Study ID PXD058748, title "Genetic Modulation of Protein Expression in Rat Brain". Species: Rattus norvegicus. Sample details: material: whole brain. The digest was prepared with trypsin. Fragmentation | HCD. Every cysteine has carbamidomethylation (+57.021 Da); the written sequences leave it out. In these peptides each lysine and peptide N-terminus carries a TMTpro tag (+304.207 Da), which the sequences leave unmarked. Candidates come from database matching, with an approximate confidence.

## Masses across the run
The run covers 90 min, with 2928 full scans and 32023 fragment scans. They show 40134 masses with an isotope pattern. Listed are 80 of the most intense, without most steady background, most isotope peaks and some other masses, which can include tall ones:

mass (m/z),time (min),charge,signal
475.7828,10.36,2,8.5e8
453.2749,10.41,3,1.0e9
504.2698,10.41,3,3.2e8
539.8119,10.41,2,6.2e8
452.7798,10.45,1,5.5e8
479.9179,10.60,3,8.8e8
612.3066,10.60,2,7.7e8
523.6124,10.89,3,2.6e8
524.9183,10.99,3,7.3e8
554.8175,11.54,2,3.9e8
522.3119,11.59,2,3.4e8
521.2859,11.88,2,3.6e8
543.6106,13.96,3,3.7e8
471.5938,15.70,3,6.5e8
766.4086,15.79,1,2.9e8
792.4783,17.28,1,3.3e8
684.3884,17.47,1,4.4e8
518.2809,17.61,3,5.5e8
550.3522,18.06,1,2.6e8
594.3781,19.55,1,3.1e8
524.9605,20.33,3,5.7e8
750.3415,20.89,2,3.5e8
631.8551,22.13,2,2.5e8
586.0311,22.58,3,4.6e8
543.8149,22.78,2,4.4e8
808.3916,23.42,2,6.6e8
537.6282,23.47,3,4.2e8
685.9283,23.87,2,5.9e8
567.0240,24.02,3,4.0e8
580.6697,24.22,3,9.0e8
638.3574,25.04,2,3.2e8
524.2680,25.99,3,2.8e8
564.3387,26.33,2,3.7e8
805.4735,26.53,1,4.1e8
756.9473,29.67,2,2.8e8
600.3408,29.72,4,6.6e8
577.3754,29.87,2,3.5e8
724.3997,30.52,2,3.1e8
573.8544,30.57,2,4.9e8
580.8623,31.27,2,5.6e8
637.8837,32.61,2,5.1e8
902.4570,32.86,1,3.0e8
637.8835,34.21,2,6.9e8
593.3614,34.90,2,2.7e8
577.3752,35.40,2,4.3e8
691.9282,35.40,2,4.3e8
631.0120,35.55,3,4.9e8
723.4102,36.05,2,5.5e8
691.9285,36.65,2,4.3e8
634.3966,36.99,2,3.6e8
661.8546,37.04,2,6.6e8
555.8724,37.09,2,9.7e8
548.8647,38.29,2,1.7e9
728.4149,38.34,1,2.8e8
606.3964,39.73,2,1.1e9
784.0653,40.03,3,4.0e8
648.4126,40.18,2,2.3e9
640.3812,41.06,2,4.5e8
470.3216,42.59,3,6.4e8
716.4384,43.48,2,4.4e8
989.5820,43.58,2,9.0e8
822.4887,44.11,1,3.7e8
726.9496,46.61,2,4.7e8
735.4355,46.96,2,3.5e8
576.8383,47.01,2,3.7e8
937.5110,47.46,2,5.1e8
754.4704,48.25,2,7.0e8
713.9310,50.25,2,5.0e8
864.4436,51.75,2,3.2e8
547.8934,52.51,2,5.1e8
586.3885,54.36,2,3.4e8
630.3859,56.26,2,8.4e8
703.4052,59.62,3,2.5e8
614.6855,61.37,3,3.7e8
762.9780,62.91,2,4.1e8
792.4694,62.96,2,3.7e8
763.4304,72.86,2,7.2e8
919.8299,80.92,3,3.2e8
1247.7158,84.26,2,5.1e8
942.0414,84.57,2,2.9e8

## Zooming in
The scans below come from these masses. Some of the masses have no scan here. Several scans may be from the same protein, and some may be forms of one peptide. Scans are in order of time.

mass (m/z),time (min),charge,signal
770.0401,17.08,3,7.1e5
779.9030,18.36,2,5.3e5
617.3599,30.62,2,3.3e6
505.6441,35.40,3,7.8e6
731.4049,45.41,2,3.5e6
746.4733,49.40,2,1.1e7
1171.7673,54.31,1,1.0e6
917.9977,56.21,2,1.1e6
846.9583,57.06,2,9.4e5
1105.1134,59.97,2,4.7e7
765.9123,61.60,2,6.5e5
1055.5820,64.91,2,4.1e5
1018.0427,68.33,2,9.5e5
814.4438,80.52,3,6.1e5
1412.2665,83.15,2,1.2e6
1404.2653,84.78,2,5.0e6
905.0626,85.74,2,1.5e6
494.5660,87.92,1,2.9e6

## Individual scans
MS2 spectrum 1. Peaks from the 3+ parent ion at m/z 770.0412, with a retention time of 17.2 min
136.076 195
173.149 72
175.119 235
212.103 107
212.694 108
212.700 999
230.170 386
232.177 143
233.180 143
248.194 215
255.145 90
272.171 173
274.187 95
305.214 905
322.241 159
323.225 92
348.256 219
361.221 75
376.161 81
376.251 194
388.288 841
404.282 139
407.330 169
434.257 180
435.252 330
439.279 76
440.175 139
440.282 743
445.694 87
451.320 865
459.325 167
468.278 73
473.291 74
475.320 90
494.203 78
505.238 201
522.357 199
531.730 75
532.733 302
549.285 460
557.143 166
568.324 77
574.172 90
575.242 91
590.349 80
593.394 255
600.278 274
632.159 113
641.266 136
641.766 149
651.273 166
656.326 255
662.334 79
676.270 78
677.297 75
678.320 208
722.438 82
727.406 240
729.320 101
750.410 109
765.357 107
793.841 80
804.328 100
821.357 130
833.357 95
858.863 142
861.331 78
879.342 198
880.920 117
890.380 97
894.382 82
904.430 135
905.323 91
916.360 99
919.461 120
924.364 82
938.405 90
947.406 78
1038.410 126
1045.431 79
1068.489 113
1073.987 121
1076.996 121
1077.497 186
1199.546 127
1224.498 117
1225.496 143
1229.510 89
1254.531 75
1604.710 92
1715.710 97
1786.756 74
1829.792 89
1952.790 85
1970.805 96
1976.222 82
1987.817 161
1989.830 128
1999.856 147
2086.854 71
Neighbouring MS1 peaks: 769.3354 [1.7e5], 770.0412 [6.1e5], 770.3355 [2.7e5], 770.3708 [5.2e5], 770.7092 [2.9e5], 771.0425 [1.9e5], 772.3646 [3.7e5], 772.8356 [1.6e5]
Top hit: EDSERYDEEEEAAK
Est. probability: 0.99
Alternatives: -
Peak assignments: Imm-Y (136.076); whole tag (305.214); b1 (434.257); y1 (451.320); y2 (522.357); b2 (549.285); y3 (593.394); b7(2+) (600.278); y4 (722.438); b9(2+) (729.320); b4 (765.357); b10(2+) (793.841); b5-NH3 (904.430); b7 (1199.546); b11 (1715.710); b12 (1786.756)

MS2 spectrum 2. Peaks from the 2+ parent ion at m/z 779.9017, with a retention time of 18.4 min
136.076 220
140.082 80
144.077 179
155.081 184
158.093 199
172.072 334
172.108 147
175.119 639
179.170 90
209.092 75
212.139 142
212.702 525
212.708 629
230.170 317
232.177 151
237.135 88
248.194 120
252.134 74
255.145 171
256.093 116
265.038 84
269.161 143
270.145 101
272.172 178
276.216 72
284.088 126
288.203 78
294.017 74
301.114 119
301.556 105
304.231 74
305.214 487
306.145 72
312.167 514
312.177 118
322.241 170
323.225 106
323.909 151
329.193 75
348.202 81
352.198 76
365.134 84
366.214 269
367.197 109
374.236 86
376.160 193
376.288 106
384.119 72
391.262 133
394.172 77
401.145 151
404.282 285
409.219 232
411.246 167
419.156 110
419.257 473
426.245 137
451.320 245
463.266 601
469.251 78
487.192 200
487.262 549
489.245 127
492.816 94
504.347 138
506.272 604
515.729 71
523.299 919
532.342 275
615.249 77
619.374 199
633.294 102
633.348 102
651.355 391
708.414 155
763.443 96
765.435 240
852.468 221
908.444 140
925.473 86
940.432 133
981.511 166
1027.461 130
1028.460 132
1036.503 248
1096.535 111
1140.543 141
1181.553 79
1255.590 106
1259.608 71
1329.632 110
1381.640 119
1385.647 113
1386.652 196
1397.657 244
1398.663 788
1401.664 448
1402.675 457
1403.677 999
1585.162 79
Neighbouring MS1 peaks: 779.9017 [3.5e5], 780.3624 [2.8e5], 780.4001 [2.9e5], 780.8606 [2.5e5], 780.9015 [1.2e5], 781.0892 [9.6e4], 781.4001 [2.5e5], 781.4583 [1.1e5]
Top hit: NLSCEQPPGPR
Est. probability: 0.99
Alternatives: -
Peak assignments: y1-NH3 (158.093); y1 (175.119); internal PPG (252.134); y2-NH3 (255.145); y2 (272.172); whole tag (305.214); y3-NH3 (312.167); y3 (329.193); a1 (391.262); y4-NH3 (409.219); b1 (419.257); y4 (426.245); a2 (504.347); y5-NH3 (506.272); y5 (523.299); b2 (532.342); b3 (619.374); y6 (651.355); b5 (908.444); y8 (940.432); y9 (1027.461); y9 M+1 (1028.460); b6 (1036.503); y10 (1140.543)

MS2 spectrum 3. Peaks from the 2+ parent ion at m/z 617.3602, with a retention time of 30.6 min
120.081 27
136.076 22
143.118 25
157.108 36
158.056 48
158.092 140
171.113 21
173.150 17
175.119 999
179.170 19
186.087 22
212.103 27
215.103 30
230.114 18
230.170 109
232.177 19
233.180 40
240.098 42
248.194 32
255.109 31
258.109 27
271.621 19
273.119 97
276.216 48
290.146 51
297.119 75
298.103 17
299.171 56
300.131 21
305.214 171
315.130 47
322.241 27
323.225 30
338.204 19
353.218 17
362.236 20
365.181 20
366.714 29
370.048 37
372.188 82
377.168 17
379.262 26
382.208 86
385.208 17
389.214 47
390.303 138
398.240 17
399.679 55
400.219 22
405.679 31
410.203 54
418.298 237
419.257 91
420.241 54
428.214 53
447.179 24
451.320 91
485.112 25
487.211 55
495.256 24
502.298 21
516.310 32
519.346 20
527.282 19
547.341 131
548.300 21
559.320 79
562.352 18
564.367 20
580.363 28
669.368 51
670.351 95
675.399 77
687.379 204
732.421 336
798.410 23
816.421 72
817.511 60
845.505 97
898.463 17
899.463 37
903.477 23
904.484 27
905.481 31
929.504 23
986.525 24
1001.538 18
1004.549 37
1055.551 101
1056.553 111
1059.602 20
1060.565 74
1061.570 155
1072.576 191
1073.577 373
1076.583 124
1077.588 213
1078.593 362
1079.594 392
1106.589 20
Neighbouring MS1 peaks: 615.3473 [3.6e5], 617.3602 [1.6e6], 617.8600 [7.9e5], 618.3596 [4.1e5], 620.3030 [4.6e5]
Top hit: IEQGIVDR
Est. probability: 0.99
Alternatives: -
Peak assignments: y1-H2O (157.108); y1-NH3 (158.092); y1 (175.119); y2-NH3 (273.119); y2 (290.146); internal EQG-H2O (297.119); internal QGI (299.171); whole tag (305.214); internal EQG (315.130); y3-NH3 (372.188); internal GIVD (385.208); y3 (389.214); a1 (390.303); internal QGIV (398.240); b1 (418.298); internal EQGI (428.214); y4 (502.298); a2 (519.346); b2 (547.341); y5 (559.320); y6-H2O (669.368); y6-NH3 (670.351); b3 (675.399); y6 (687.379); b4 (732.421); y7-H2O (798.410); y7 (816.421); a5 (817.511); b5 (845.505); b7 (1059.602)

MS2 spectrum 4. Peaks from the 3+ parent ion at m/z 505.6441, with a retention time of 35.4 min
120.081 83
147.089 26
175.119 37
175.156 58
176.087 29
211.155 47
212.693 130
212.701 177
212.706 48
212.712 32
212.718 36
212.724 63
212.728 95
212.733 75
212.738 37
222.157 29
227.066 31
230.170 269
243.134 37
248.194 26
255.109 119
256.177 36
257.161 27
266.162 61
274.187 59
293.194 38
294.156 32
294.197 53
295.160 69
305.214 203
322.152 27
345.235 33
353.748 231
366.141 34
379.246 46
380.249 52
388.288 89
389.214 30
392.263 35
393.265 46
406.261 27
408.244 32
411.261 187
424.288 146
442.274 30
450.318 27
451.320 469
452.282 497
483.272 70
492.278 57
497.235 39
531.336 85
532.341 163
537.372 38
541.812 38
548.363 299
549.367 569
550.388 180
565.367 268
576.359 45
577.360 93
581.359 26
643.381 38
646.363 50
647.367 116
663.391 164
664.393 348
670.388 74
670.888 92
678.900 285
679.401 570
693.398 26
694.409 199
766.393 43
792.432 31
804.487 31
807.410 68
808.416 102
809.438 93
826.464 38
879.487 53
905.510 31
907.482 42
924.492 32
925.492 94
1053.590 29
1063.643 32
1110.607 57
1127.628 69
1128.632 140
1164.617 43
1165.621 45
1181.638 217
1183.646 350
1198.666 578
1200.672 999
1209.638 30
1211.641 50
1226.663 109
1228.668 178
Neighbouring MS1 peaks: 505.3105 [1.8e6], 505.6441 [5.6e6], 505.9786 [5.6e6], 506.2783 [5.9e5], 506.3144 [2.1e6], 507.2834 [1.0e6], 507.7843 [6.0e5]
Top hit: FIEDRVK
Est. probability: 0.99
Alternatives: -
Peak assignments: Imm-F (120.081); whole tag (305.214); y3-NH3(2+) (345.235); y3(2+) (353.748); y4(2+) (411.261); a1 (424.288); y1 (451.320); b1 (452.282); b5(2+) (483.272); a2 (537.372); y2 (550.388); b2 (565.367); b3 (694.409); y4-NH3 (804.487); b4 (809.438); y6 (1063.643)

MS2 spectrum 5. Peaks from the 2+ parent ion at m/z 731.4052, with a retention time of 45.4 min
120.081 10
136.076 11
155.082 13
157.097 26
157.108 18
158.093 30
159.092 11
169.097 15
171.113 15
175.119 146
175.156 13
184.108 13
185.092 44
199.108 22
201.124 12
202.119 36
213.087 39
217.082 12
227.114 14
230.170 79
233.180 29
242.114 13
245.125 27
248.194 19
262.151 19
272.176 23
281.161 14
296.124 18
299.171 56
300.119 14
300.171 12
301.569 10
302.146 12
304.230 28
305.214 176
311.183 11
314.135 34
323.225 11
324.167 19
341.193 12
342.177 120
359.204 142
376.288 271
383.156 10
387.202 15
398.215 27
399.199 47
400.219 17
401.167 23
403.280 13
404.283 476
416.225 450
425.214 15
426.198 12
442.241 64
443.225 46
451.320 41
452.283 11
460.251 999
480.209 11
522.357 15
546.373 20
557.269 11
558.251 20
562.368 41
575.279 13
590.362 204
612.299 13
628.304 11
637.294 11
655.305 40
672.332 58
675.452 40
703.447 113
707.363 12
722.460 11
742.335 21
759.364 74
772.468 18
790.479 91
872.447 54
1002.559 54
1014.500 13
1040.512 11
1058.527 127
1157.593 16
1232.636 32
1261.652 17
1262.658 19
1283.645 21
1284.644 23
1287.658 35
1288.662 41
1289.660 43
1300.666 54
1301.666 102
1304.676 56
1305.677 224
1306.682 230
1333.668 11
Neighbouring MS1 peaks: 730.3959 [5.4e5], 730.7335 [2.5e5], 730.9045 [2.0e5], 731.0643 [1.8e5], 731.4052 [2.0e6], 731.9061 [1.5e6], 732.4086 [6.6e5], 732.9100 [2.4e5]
Top hit: VWISPDTPSR
Est. probability: 0.99
Alternatives: -
Peak assignments: internal SP-CO (157.097); y1-H2O (157.108); y1-NH3 (158.093); Imm-W (159.092); internal TP-CO (171.113); y1 (175.119); internal SP (185.092); internal TP (199.108); internal IS (201.124); internal PD (213.087); internal DT (217.082); y2-NH3 (245.125); y2 (262.151); internal WI-CO (272.176); internal PDT-H2O (296.124); internal SPD (300.119); internal WI (300.171); whole tag (305.214); internal PDT (314.135); y3-H2O (341.193); y3-NH3 (342.177); y3 (359.204); a1 (376.288); internal WIS (387.202); internal SPDT (401.167); b1 (404.283); y4-H2O (442.241); y4-NH3 (443.225); y4 (460.251); y5-H2O (557.269); y5-NH3 (558.251); a2 (562.368); y5 (575.279); b2 (590.362); y6-NH3 (655.305); y6 (672.332); a3 (675.452); b3 (703.447); y7-NH3 (742.335); y7 (759.364); b4-H2O (772.468); b4 (790.479); y8 (872.447); b6 (1002.559); y9-H2O (1040.512); y9 (1058.527)

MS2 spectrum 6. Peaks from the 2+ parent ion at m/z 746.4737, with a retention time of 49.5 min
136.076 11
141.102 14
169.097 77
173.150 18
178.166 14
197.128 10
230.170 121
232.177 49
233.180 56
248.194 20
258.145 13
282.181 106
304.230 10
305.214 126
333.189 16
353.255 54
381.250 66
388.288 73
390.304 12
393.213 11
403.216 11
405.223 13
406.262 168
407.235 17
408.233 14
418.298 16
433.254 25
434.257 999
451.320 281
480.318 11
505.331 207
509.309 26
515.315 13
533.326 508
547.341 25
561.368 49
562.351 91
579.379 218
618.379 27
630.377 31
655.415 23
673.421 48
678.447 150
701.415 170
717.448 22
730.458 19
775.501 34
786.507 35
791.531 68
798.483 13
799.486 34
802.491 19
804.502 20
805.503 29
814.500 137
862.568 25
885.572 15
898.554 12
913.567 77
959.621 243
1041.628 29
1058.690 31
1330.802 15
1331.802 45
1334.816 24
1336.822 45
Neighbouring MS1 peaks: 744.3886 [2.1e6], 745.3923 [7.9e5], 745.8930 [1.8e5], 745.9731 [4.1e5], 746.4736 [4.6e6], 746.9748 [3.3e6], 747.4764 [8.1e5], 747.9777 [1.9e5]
Top hit: EALVPVQK
Est. probability: 0.80
Alternatives: anything else - 0.20
Peak assignments: internal VP (197.128); whole tag (305.214); internal ALVP (381.250); a1 (406.262); b1 (434.257); y1 (451.320); y2-H2O (561.368); y2-NH3 (562.351); y2 (579.379); b3 (618.379); y3 (678.447); b4 (717.448); y4 (775.501); a5 (786.507); b5 (814.500); a6 (885.572); b6 (913.567); b7 (1041.628); y7 (1058.690)

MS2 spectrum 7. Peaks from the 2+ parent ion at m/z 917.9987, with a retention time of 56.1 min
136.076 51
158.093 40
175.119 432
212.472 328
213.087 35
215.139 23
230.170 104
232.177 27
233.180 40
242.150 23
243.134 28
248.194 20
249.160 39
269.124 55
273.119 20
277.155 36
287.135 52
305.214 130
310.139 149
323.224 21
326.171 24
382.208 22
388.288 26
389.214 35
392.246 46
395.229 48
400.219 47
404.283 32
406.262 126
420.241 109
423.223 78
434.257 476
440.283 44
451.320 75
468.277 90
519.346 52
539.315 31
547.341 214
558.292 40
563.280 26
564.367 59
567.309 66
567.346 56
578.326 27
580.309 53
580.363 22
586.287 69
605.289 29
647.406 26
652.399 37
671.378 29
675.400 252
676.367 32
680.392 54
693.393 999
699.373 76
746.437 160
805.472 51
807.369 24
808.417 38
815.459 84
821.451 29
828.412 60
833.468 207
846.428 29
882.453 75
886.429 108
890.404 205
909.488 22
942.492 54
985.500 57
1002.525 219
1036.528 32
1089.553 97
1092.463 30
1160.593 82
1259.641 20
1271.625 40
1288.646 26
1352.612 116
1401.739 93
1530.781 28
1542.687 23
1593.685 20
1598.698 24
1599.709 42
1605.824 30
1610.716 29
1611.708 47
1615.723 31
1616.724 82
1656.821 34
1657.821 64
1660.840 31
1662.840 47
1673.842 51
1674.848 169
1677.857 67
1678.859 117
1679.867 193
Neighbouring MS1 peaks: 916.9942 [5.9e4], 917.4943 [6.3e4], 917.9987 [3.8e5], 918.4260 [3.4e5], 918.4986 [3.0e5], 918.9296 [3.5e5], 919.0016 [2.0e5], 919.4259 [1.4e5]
Top hit: ELQASPPDLYIER
Est. probability: 0.99
Alternatives: -
Peak assignments: Imm-Y (136.076); y1-NH3 (158.093); y1 (175.119); internal PD (213.087); internal IE-CO (215.139); internal LQ (242.150); internal IE (243.134); internal LY-CO (249.160); internal LY (277.155); y2-NH3 (287.135); whole tag (305.214); internal PPD (310.139); internal PDL (326.171); y3-NH3 (400.219); a1 (406.262); internal PPDL (423.223); b1 (434.257); a2 (519.346); b2 (547.341); y4-NH3 (563.280); y4 (580.309); internal PPDLY (586.287); a3 (647.406); b3 (675.400); y5-NH3 (676.367); y5 (693.393); internal PPDLYI (699.373); b4 (746.437); a5 (805.472); y6 (808.417); b5-H2O (815.459); b5 (833.468); parent-NH3(2+) (909.488); y8-NH3 (985.500); y8 (1002.525); y9 (1089.553); y10 (1160.593); y11-NH3 (1271.625); y11 (1288.646); y12 (1401.739)

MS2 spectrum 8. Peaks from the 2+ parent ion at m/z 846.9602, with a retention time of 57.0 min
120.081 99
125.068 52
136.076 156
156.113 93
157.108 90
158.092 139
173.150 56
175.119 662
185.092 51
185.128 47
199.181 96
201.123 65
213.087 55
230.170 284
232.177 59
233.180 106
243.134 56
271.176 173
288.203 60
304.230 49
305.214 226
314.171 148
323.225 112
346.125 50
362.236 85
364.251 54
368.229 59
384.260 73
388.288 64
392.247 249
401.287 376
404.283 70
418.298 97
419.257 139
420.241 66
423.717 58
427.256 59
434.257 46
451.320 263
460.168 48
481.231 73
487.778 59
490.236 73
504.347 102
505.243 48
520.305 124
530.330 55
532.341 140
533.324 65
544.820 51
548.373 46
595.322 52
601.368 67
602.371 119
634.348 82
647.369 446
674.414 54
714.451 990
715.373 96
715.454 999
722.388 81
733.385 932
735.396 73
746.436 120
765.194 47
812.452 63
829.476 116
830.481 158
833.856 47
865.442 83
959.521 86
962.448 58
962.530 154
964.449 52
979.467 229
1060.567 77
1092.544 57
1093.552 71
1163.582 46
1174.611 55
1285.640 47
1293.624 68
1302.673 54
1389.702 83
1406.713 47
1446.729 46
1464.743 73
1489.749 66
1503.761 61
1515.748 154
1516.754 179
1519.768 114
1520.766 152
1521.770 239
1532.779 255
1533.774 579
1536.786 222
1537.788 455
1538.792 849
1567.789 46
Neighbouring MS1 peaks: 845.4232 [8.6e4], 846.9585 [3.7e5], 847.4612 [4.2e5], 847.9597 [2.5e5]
Top hit: SQNTEDLAELIR
Est. probability: 0.99
Alternatives: -
Peak assignments: y1-H2O (157.108); y1-NH3 (158.092); y1 (175.119); y2-NH3 (271.176); y2 (288.203); whole tag (305.214); internal LAE (314.171); internal TED (346.125); a1 (364.251); y3-NH3 (384.260); b1 (392.247); y3 (401.287); internal LAEL (427.256); internal NTED (460.168); b2 (520.305); y4 (530.330); y5 (601.368); b3 (634.348); y6 (714.451); b4 (735.396); y7-NH3 (812.452); y7 (829.476); b6-NH3 (962.448); b6 (979.467); b7 (1092.544); b7 M+1 (1093.552); b8 (1163.582)

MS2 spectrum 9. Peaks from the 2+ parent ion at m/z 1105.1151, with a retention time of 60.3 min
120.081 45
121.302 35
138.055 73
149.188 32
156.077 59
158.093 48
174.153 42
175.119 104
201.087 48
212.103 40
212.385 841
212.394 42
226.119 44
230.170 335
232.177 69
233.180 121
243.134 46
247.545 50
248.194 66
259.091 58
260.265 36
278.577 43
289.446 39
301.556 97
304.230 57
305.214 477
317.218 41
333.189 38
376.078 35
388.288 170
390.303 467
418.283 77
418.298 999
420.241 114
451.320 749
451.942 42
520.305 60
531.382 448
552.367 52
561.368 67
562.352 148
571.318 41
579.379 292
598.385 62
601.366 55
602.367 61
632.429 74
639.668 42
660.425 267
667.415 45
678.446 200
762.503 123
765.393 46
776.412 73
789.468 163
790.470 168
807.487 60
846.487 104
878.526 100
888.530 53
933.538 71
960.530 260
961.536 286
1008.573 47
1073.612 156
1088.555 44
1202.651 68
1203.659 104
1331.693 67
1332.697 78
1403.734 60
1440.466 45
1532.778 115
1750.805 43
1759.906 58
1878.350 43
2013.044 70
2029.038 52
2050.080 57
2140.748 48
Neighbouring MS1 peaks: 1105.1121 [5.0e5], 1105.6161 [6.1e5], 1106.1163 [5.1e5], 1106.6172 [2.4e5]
Top hit: LLEEGNIEEAEVQK
Est. probability: 0.99
Alternatives: -
Peak assignments: internal EA (201.087); internal LE (243.134); internal EE (259.091); whole tag (305.214); a1 (390.303); b1 (418.298); y1 (451.320); b2 (531.382); y2-H2O (561.368); y2-NH3 (562.352); y2 (579.379); a3 (632.429); b3 (660.425); y3 (678.446); b4 (789.468); y4 (807.487); b5 (846.487); y5 (878.526); b6 (960.530); b6 M+1 (961.536); b7 (1073.612); b8 (1202.651); b9 (1331.693); b9 M+1 (1332.697); y10-NH3 (1403.734); y11-NH3 (1532.778)

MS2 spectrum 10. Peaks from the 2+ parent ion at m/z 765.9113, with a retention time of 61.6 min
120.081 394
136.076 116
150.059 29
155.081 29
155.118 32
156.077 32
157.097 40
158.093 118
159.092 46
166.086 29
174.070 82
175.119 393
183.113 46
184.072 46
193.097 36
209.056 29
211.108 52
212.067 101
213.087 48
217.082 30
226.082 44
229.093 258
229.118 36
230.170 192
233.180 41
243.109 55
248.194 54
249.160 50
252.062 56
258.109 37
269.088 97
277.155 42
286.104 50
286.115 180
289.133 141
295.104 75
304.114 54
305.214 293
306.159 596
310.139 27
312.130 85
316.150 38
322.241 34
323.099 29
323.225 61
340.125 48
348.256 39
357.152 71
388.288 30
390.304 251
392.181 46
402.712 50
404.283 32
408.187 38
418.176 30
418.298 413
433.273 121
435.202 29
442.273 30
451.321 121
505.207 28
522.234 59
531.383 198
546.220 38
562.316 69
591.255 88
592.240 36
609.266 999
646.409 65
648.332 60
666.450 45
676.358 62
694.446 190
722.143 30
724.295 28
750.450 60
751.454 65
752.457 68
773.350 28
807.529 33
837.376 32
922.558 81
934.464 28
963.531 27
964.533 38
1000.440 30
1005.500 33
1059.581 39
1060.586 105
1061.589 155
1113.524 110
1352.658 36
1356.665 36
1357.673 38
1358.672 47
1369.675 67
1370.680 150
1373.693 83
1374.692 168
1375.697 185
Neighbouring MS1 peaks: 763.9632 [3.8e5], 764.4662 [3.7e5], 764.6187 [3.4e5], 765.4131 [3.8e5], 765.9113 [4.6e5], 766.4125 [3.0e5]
Top hit: ILYLDSSEMR
Est. probability: 0.99
Alternatives: -
Peak assignments: Imm-Y (136.076); y1-NH3 (158.093); y1 (175.119); internal SE (217.082); internal LD (229.118); internal LY-CO (249.160); internal LY (277.155); internal SSE-H2O (286.104); y2-NH3 (289.133); internal SSE (304.114); whole tag (305.214); y2 (306.159); internal LDS (316.150); a1 (390.304); internal YLD (392.181); y3-NH3 (418.176); b1 (418.298); y3 (435.202); y4-NH3 (505.207); y4 (522.234); b2 (531.383); y5-H2O (591.255); y5-NH3 (592.240); y5 (609.266); a3 (666.450); b3 (694.446); y6 (724.295); b4 (807.529); y7 (837.376); b5 (922.558); y8 (1000.440); y9 (1113.524)

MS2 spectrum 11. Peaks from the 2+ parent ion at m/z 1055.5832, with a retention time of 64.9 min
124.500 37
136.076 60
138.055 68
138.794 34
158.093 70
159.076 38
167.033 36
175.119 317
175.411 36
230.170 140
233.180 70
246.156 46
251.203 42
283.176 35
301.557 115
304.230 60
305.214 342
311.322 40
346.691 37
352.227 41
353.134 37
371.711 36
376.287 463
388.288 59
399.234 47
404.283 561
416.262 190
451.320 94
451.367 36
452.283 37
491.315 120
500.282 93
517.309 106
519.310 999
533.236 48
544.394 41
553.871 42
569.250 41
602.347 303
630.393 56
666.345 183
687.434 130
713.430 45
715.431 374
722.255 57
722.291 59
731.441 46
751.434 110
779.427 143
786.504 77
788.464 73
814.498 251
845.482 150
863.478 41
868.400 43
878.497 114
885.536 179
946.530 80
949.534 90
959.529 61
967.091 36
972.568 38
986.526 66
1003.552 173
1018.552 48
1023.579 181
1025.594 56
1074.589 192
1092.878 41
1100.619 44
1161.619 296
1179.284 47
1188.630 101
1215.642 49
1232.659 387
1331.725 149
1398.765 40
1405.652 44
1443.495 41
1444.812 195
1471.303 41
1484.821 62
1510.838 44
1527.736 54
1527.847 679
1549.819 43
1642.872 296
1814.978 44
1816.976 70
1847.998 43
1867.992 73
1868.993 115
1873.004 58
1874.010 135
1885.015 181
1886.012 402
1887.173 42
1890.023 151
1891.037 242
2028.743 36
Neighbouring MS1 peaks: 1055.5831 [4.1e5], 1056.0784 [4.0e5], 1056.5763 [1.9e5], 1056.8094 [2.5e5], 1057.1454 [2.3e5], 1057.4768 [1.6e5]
Top hit: VDM[+15.9949]LVASAGTGGTITGIAR
Est. probability: 0.99
Alternatives: -
Peak assignments: y1-NH3 (158.093); internal AS (159.076); y1 (175.119); y2 (246.156); whole tag (305.214); a1 (376.287); y4-NH3 (399.234); b1 (404.283); y4 (416.262); a2 (491.315); y5-NH3 (500.282); y5 (517.309); b2 (519.310); b3-CH4SO (602.347); y6 (630.393); b3 (666.345); y7-H2O (713.430); b4-CH4SO (715.431); y7 (731.441); a4 (751.434); b4 (779.427); y8 (788.464); b5-CH4SO (814.498); y9 (845.482); b5 (878.497); b6-CH4SO (885.536); y10 (946.530); b6 (949.534); b7-CH4SO (972.568); y11-NH3 (986.526); y11 (1003.552); b7-H2O (1018.552); parent-CH4SO(2+) (1023.579); y12 (1074.589); b9-CH4SO (1100.619); y13 (1161.619); y14-NH3 (1215.642); y14 (1232.659); y15 (1331.725); y16 (1444.812); y17-CH4SO (1527.847); y18-CH4SO (1642.872)

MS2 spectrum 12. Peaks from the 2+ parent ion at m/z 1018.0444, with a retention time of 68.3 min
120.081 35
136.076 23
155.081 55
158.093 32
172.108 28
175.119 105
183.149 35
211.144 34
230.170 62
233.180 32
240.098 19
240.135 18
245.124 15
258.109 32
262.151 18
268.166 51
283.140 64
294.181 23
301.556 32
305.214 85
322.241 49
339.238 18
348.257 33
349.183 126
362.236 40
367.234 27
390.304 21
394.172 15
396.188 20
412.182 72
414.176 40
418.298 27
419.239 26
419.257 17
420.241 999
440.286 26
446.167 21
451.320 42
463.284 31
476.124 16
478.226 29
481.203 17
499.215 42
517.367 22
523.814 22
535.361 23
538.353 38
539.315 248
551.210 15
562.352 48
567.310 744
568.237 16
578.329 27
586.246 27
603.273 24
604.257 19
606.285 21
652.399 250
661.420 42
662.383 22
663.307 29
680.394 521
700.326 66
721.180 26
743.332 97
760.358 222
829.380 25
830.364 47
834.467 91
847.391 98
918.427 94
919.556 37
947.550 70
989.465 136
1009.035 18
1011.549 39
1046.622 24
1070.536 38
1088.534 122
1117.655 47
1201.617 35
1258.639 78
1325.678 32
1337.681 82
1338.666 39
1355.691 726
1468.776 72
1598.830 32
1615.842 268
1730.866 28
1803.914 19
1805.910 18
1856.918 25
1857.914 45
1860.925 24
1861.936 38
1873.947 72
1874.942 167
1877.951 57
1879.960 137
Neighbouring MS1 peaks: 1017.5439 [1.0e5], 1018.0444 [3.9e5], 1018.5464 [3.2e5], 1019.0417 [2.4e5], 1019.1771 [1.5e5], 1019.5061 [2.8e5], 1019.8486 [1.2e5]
Top hit: DFLPGLVAASPGQESSR
Est. probability: 0.99
Alternatives: -
Peak assignments: Imm-F (120.081); internal PG (155.081); y1-NH3 (158.093); y1 (175.119); internal LP-CO (183.149); internal LP (211.144); internal QE-H2O (240.098); y2-NH3 (245.124); internal QE (258.109); y2 (262.151); internal LPG (268.166); internal PGQ (283.140); whole tag (305.214); y3 (349.183); internal PGLV (367.234); internal PGQE (412.182); b1 (420.241); y4 (478.226); internal PGQES (499.215); a2 (539.315); b2 (567.310); internal PGQESS (586.246); y5 (606.285); a3 (652.399); b3-H2O (662.383); y6 (663.307); b3 (680.394); y7-NH3 (743.332); y7 (760.358); y8-H2O (829.380); y8-NH3 (830.364); b5 (834.467); y8 (847.391); y9 (918.427); a6 (919.556); b6 (947.550); y10 (989.465); parent-H2O(2+) (1009.035); b7 (1046.622); y11 (1088.534); b8 (1117.655); y12 (1201.617); y13 (1258.639); y14-H2O (1337.681); y14-NH3 (1338.666); y14 (1355.691); y15 (1468.776); y16-NH3 (1598.830); y16 (1615.842)

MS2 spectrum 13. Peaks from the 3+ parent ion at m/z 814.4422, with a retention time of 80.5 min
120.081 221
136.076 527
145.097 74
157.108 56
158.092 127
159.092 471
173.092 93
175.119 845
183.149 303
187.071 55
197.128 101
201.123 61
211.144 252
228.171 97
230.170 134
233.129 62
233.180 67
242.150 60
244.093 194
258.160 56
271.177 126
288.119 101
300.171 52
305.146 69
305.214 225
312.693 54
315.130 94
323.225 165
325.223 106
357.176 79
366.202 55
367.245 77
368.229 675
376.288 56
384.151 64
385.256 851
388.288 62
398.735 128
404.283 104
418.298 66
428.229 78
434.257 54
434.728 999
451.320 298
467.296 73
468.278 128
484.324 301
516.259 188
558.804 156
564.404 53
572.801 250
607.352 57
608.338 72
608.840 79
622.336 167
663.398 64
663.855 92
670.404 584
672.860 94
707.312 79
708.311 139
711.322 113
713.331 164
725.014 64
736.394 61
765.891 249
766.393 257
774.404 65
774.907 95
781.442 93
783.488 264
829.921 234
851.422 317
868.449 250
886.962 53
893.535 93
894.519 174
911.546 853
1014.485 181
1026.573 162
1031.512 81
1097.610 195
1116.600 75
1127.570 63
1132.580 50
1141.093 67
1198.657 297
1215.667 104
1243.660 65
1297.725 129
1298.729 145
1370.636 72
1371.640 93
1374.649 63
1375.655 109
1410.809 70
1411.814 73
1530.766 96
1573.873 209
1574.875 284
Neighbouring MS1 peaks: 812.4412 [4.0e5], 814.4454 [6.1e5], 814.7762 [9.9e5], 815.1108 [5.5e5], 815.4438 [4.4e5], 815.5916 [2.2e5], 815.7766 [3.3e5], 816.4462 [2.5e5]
Top hit: YREDYLVTADQLWVPLR
Est. probability: 0.99
Alternatives: -
Peak assignments: Imm-Y (136.076); internal TA-CO (145.097); y1-H2O (157.108); y1-NH3 (158.092); Imm-W (159.092); internal TA (173.092); y1 (175.119); internal PL-CO (183.149); internal AD (187.071); internal VP (197.128); internal VT (201.123); internal PL (211.144); internal QL (242.150); internal DQ (244.093); y2-NH3 (271.177); internal TAD (288.119); internal LW (300.171); whole tag (305.214); b2(2+) (312.693); internal ADQ (315.130); internal DQL (357.176); y3-H2O (367.245); y3-NH3 (368.229); y3 (385.256); internal QLW (428.229); b4(2+) (434.728); y4-NH3 (467.296); b1 (468.278); y4 (484.324); b5(2+) (516.259); b6(2+) (572.801); b2-NH3 (607.352); b7(2+) (622.336); b8-H2O(2+) (663.855); y5 (670.404); b8(2+) (672.860); b3-NH3 (736.394); b10(2+) (765.891); b10(2+) M+1 (766.393); y6 (783.488); b11(2+) (829.921); b4-NH3 (851.422); b4 (868.449); y7-NH3 (894.519); y7 (911.546); b5-NH3 (1014.485); y8 (1026.573); b5 (1031.512); y9 (1097.610); b6-NH3 (1127.570); y10 (1198.657); a7 (1215.667); b7 (1243.660); y11 (1297.725); y11 M+1 (1298.729); y12 (1410.809); y12 M+1 (1411.814); b10 (1530.766); y13 (1573.873); y13 M+1 (1574.875)

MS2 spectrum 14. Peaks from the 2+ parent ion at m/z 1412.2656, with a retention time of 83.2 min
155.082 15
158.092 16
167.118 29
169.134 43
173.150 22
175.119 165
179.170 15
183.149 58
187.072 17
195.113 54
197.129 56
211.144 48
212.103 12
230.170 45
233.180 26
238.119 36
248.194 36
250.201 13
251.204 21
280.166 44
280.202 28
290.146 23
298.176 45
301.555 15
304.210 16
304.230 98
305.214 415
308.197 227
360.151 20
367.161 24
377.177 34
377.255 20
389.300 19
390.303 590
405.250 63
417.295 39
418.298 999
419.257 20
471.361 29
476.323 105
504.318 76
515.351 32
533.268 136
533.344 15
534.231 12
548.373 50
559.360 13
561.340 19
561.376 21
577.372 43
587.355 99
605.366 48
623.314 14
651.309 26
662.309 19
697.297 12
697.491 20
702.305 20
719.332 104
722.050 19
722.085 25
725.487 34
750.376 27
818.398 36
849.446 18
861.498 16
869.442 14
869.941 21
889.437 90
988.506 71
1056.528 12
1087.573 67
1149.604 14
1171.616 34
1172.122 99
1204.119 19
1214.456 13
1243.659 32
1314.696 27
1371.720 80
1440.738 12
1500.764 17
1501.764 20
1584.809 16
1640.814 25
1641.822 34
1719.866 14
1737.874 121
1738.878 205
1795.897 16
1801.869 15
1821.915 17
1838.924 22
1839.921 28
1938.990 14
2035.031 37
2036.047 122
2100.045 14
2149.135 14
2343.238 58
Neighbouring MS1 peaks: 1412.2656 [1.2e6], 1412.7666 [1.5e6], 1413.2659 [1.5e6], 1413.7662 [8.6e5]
Top hit: LPPLPVTPGM[+15.9949]EGAGVVVAVGEGVSDR
Est. probability: 0.98
Alternatives: -
Peak assignments: internal PG (155.082); y1-NH3 (158.092); internal PP-CO (167.118); internal PV-CO (169.134); y1 (175.119); internal PL-CO (183.149); internal EG (187.072); internal PP (195.113); internal PV (197.129); internal PL (211.144); internal PVT-H2O (280.166); y2 (290.146); internal PVT (298.176); whole tag (305.214); internal PPL (308.197); y3-NH3 (360.151); y3 (377.177); a1 (390.303); internal PPLP (405.250); b1 (418.298); internal PPLPV (504.318); b2 (515.351); y5 (533.268); internal PPLPVT (605.366); y6 (662.309); a4 (697.491); y7-NH3 (702.305); y7 (719.332); b4 (725.487); y8 (818.398); y9 (889.437); y10 (988.506); y11 (1087.573); y13 (1243.659); y14 (1314.696); y15 (1371.720); y16 (1500.764); y16 M+1 (1501.764); y18-CH4SO (1640.814); y18-CH4SO M+1 (1641.822); y19-CH4SO (1737.874); y19-CH4SO M+1 (1738.878); y19 (1801.869); y20-CH4SO (1838.924); y20-CH4SO M+1 (1839.921)

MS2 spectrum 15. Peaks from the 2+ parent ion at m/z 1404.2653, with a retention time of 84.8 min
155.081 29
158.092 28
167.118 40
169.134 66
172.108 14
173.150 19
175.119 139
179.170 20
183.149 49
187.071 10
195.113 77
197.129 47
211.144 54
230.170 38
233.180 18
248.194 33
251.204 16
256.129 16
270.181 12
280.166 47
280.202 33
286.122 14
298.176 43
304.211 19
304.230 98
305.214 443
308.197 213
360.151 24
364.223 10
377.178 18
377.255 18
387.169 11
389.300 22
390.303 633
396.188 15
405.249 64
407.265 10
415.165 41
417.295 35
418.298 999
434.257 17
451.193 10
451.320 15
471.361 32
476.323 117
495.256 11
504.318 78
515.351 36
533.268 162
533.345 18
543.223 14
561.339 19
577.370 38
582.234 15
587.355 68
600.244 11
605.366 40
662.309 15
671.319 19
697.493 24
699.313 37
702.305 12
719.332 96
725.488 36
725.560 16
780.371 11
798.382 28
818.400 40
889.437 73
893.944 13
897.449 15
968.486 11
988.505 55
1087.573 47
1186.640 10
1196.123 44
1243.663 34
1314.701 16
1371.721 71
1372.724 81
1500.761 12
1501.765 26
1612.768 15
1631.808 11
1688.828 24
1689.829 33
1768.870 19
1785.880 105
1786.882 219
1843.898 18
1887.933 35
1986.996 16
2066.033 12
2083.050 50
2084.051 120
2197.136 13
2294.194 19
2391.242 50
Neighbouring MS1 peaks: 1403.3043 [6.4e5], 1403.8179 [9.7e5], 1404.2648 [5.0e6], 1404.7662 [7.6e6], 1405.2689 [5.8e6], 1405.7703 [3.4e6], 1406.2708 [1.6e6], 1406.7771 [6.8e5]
Against scan 14, the neutral mass is about 16.00 Da lighter. The peaks in common include that scan's y8, y9, y10, y11, y13, y14, y15 and y16. Shifted by that mass: scan 14's y19 to 1785.880.
Top hit: LPPLPVTPGMEGAGVVVAVGEGVSDR
Est. probability: 0.99
Alternatives: -
Peak assignments: internal PG (155.081); y1-NH3 (158.092); internal PP-CO (167.118); internal PV-CO (169.134); y1 (175.119); internal PL-CO (183.149); internal EG (187.071); internal PP (195.113); internal PV (197.129); internal PL (211.144); internal TPG (256.129); internal VVA (270.181); internal PVT-H2O (280.166); internal PGM (286.122); internal PVT (298.176); whole tag (305.214); internal PPL (308.197); y3-NH3 (360.151); y3 (377.178); internal TPGM (387.169); a1 (390.303); internal PPLP (405.249); internal PLPV (407.265); internal PGME (415.165); b1 (418.298); internal PPLPV (504.318); b2 (515.351); y5 (533.268); internal PGMEGA (543.223); internal PPLPVT (605.366); y6 (662.309); a4 (697.493); y7-NH3 (702.305); y7 (719.332); b4 (725.488); y8 (818.400); y9 (889.437); y10 (988.505); y11 (1087.573); y12 (1186.640); y13 (1243.663); y14 (1314.701); y15 (1371.721); y15 M+1 (1372.724); y16 (1500.761); y17 (1631.808); y18 (1688.828); y18 M+1 (1689.829); y19 (1785.880); y19 M+1 (1786.882); y22-NH3 (2066.033); y22 (2083.050); y22 M+1 (2084.051)

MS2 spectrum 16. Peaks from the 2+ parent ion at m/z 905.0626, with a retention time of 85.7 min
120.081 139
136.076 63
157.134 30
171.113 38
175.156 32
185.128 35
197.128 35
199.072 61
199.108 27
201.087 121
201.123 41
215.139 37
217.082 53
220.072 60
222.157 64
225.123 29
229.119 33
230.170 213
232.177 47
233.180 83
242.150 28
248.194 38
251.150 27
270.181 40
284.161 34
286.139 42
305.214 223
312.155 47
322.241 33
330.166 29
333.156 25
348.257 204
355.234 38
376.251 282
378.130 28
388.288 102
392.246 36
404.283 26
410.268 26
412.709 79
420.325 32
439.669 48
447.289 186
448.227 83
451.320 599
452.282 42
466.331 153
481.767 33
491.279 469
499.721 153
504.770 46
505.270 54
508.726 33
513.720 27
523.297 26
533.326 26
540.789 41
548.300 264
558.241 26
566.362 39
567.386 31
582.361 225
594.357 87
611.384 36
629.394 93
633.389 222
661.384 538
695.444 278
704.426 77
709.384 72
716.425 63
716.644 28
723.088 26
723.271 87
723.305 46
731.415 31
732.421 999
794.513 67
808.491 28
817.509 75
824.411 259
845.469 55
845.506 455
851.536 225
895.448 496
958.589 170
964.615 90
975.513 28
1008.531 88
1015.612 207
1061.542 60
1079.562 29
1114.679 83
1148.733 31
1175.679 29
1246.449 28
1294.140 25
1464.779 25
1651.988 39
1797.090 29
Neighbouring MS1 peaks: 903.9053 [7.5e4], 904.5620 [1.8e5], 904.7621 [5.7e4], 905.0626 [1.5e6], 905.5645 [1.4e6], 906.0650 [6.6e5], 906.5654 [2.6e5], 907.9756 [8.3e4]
Top hit: ADGLAIIGVLMK
Est. probability: 0.99
Alternatives: -
Peak assignments: internal LA-CO (157.134); internal GL (171.113); internal LA (185.128); internal GLA (242.150); internal IGV (270.181); internal DGL (286.139); whole tag (305.214); a1 (348.257); internal GLAI (355.234); b1 (376.251); y1 (451.320); b2 (491.279); b3 (548.300); y8-NH3(2+) (566.362); y2 (582.361); a4 (633.389); b4 (661.384); y3 (695.444); a5 (704.426); b5 (732.421); y4 (794.513); a6 (817.509); b6 (845.506); y5 (851.536); b7 (958.589); y6 (964.615); b8 (1015.612); b9 (1114.679); y8 (1148.733)

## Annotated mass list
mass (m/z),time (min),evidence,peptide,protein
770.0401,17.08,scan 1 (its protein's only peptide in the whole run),EDSERYDEEEEAAK,Gys1 (rests on one peptide)
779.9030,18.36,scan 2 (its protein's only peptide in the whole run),NLSCEQPPGPR,Fam13c (rests on one peptide)
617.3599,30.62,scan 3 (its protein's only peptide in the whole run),IEQGIVDR,Lrrc8a (rests on one peptide)
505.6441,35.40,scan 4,FIEDRVK,Cct6a
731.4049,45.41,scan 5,VWISPDTPSR,Cbs
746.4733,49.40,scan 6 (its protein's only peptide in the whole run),EALVPVQK (uncertain),"Dkkl1, if the peptide is right (rests on one peptide)"
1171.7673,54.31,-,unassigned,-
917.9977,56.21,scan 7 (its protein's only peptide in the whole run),ELQASPPDLYIER,Cacul1 (rests on one peptide)
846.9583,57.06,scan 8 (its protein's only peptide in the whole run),SQNTEDLAELIR,Trpc6 (rests on one peptide)
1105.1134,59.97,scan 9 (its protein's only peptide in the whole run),LLEEGNIEEAEVQK,Osbpl3 (rests on one peptide)
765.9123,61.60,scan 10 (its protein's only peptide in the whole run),ILYLDSSEMR,Esyt1 (rests on one peptide)
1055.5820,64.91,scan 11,VDM[+15.9949]LVASAGTGGTITGIAR,Cbs
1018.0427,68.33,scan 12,DFLPGLVAASPGQESSR,Aatk
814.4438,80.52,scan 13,YREDYLVTADQLWVPLR,Aatk
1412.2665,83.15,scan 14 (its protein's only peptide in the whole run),LPPLPVTPGM[+15.9949]EGAGVVVAVGEGVSDR,Vat1 (rests on one peptide)
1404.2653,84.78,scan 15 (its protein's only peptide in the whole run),LPPLPVTPGMEGAGVVVAVGEGVSDR,Vat1 (rests on one peptide)
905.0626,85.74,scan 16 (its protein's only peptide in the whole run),ADGLAIIGVLMK,Ca1 (rests on one peptide)
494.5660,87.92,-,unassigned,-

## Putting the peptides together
- Scans 5 and 11: 2 peptides of Cystathionine beta-synthase (Cbs, P32232). These scans cover residues 39-48 and 245-263 of its 561 residues.
- Scans 12 and 13: 2 peptides of Apoptosis-associated tyrosine kinase (Aatk, A0ABK0M0C0). These scans cover residues 289-305 and 738-754 of its 1400 residues.